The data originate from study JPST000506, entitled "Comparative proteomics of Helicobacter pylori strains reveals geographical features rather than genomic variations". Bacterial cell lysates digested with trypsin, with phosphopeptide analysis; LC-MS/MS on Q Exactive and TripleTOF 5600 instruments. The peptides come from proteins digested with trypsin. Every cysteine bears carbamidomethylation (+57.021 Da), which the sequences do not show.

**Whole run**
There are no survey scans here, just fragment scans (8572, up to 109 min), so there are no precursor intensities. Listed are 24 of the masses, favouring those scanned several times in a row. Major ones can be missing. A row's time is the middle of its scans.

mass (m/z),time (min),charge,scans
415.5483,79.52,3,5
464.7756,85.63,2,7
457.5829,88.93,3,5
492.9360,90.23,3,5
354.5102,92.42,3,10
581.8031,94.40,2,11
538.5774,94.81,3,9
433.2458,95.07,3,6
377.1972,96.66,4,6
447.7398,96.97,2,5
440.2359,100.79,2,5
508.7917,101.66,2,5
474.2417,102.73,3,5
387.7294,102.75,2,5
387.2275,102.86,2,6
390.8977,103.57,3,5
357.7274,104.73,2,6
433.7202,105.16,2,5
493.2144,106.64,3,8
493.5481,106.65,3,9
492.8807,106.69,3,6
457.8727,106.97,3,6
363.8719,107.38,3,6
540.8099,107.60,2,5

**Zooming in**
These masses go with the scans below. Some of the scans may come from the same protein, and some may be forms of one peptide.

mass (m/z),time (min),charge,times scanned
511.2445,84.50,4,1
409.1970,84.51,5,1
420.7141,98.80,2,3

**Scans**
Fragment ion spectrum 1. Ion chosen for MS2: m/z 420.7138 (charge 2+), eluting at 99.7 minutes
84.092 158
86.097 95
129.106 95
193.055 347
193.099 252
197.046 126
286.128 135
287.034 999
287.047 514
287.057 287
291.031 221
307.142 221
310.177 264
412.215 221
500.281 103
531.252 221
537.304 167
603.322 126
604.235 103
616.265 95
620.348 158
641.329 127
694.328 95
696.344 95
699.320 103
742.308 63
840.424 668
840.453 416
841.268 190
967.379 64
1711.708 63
Peak annotations: none made
Interpretation: not identified

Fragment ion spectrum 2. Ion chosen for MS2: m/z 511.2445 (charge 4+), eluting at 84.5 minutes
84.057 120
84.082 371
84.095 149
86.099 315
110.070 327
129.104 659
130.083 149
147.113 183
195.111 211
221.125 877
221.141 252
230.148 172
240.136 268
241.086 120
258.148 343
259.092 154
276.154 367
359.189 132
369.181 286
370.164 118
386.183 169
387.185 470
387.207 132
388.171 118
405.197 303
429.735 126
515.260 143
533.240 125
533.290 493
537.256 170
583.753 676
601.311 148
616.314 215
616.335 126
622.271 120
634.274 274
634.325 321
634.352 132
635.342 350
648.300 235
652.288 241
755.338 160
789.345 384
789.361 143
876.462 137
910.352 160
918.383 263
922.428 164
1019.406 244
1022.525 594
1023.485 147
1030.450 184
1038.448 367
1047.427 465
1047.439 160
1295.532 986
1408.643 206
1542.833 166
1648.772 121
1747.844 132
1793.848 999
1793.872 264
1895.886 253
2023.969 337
Peak annotations: imm. K-17 = 84.082 | imm. L/I = 86.099 | imm. H = 110.070 | y1 = 147.113 | a2 = 221.125 | y2-18 = 258.148 | internal EE = 259.092 | y2 = 276.154 | b3 = 386.183 | y3-18 = 387.185 | y3-17 = 388.171 | y3 = 405.197 | y7-18^2 = 429.735 | y4 = 533.290 | internal QRHD = 537.256 | b9^2 = 583.753 | y5-18 = 616.335 | y5 = 634.352 | b12^2 = 755.338 | y7 = 876.462 | b7 = 922.428 | b10 = 1295.532 | b11 = 1408.643 | y14 = 1793.848 | b15 = 1895.886
Interpretation: TFHQRHDDEEITKEEK (99%)

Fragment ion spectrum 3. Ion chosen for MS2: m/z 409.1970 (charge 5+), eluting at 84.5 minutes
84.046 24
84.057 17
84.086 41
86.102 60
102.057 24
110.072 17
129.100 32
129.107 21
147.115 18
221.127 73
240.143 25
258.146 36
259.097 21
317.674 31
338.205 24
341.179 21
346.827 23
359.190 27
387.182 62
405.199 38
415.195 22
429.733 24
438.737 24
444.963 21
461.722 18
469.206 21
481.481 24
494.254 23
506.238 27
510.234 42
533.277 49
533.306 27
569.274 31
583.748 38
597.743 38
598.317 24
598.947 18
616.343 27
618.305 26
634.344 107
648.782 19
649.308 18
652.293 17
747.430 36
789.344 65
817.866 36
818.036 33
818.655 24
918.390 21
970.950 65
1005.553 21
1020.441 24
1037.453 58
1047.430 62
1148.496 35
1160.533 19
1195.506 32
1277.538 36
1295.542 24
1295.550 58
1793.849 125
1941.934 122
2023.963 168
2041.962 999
Same neutral mass as scan 2, in a different charge state and at about the same time. Shared peaks include that scan's b9^2, b10, y1, y3, y5 and y14.
Peak annotations: imm. H = 110.072 | y1 = 147.115 | a2 = 221.127 | y2-18 = 258.146 | y5^2 = 317.674 | internal TKE = 359.190 | y3-18 = 387.182 | y3 = 405.199 | y7-18^2 = 429.733 | y7^2 = 438.737 | b7^2 = 461.722 | y8-18^2 = 494.254 | b8-18^2 = 510.234 | b9^2 = 583.748 | y5 = 634.344 | y6 = 747.430 | y15^2 = 970.950 | b8-17 = 1020.441 | b8 = 1037.453 | b9-18 = 1148.496 | b10-18 = 1277.538 | b10 = 1295.542 | y14 = 1793.849 | precursor = 2041.962
Interpretation: TFHQRHDDEEITKEEK (99%)

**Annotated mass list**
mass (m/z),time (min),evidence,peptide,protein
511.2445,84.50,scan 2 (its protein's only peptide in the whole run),TFHQRHDDEEITKEEK,cag17 (rests on one peptide)
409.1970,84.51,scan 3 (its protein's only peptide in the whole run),TFHQRHDDEEITKEEK,cag17 (rests on one peptide)
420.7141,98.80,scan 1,unlabelled,-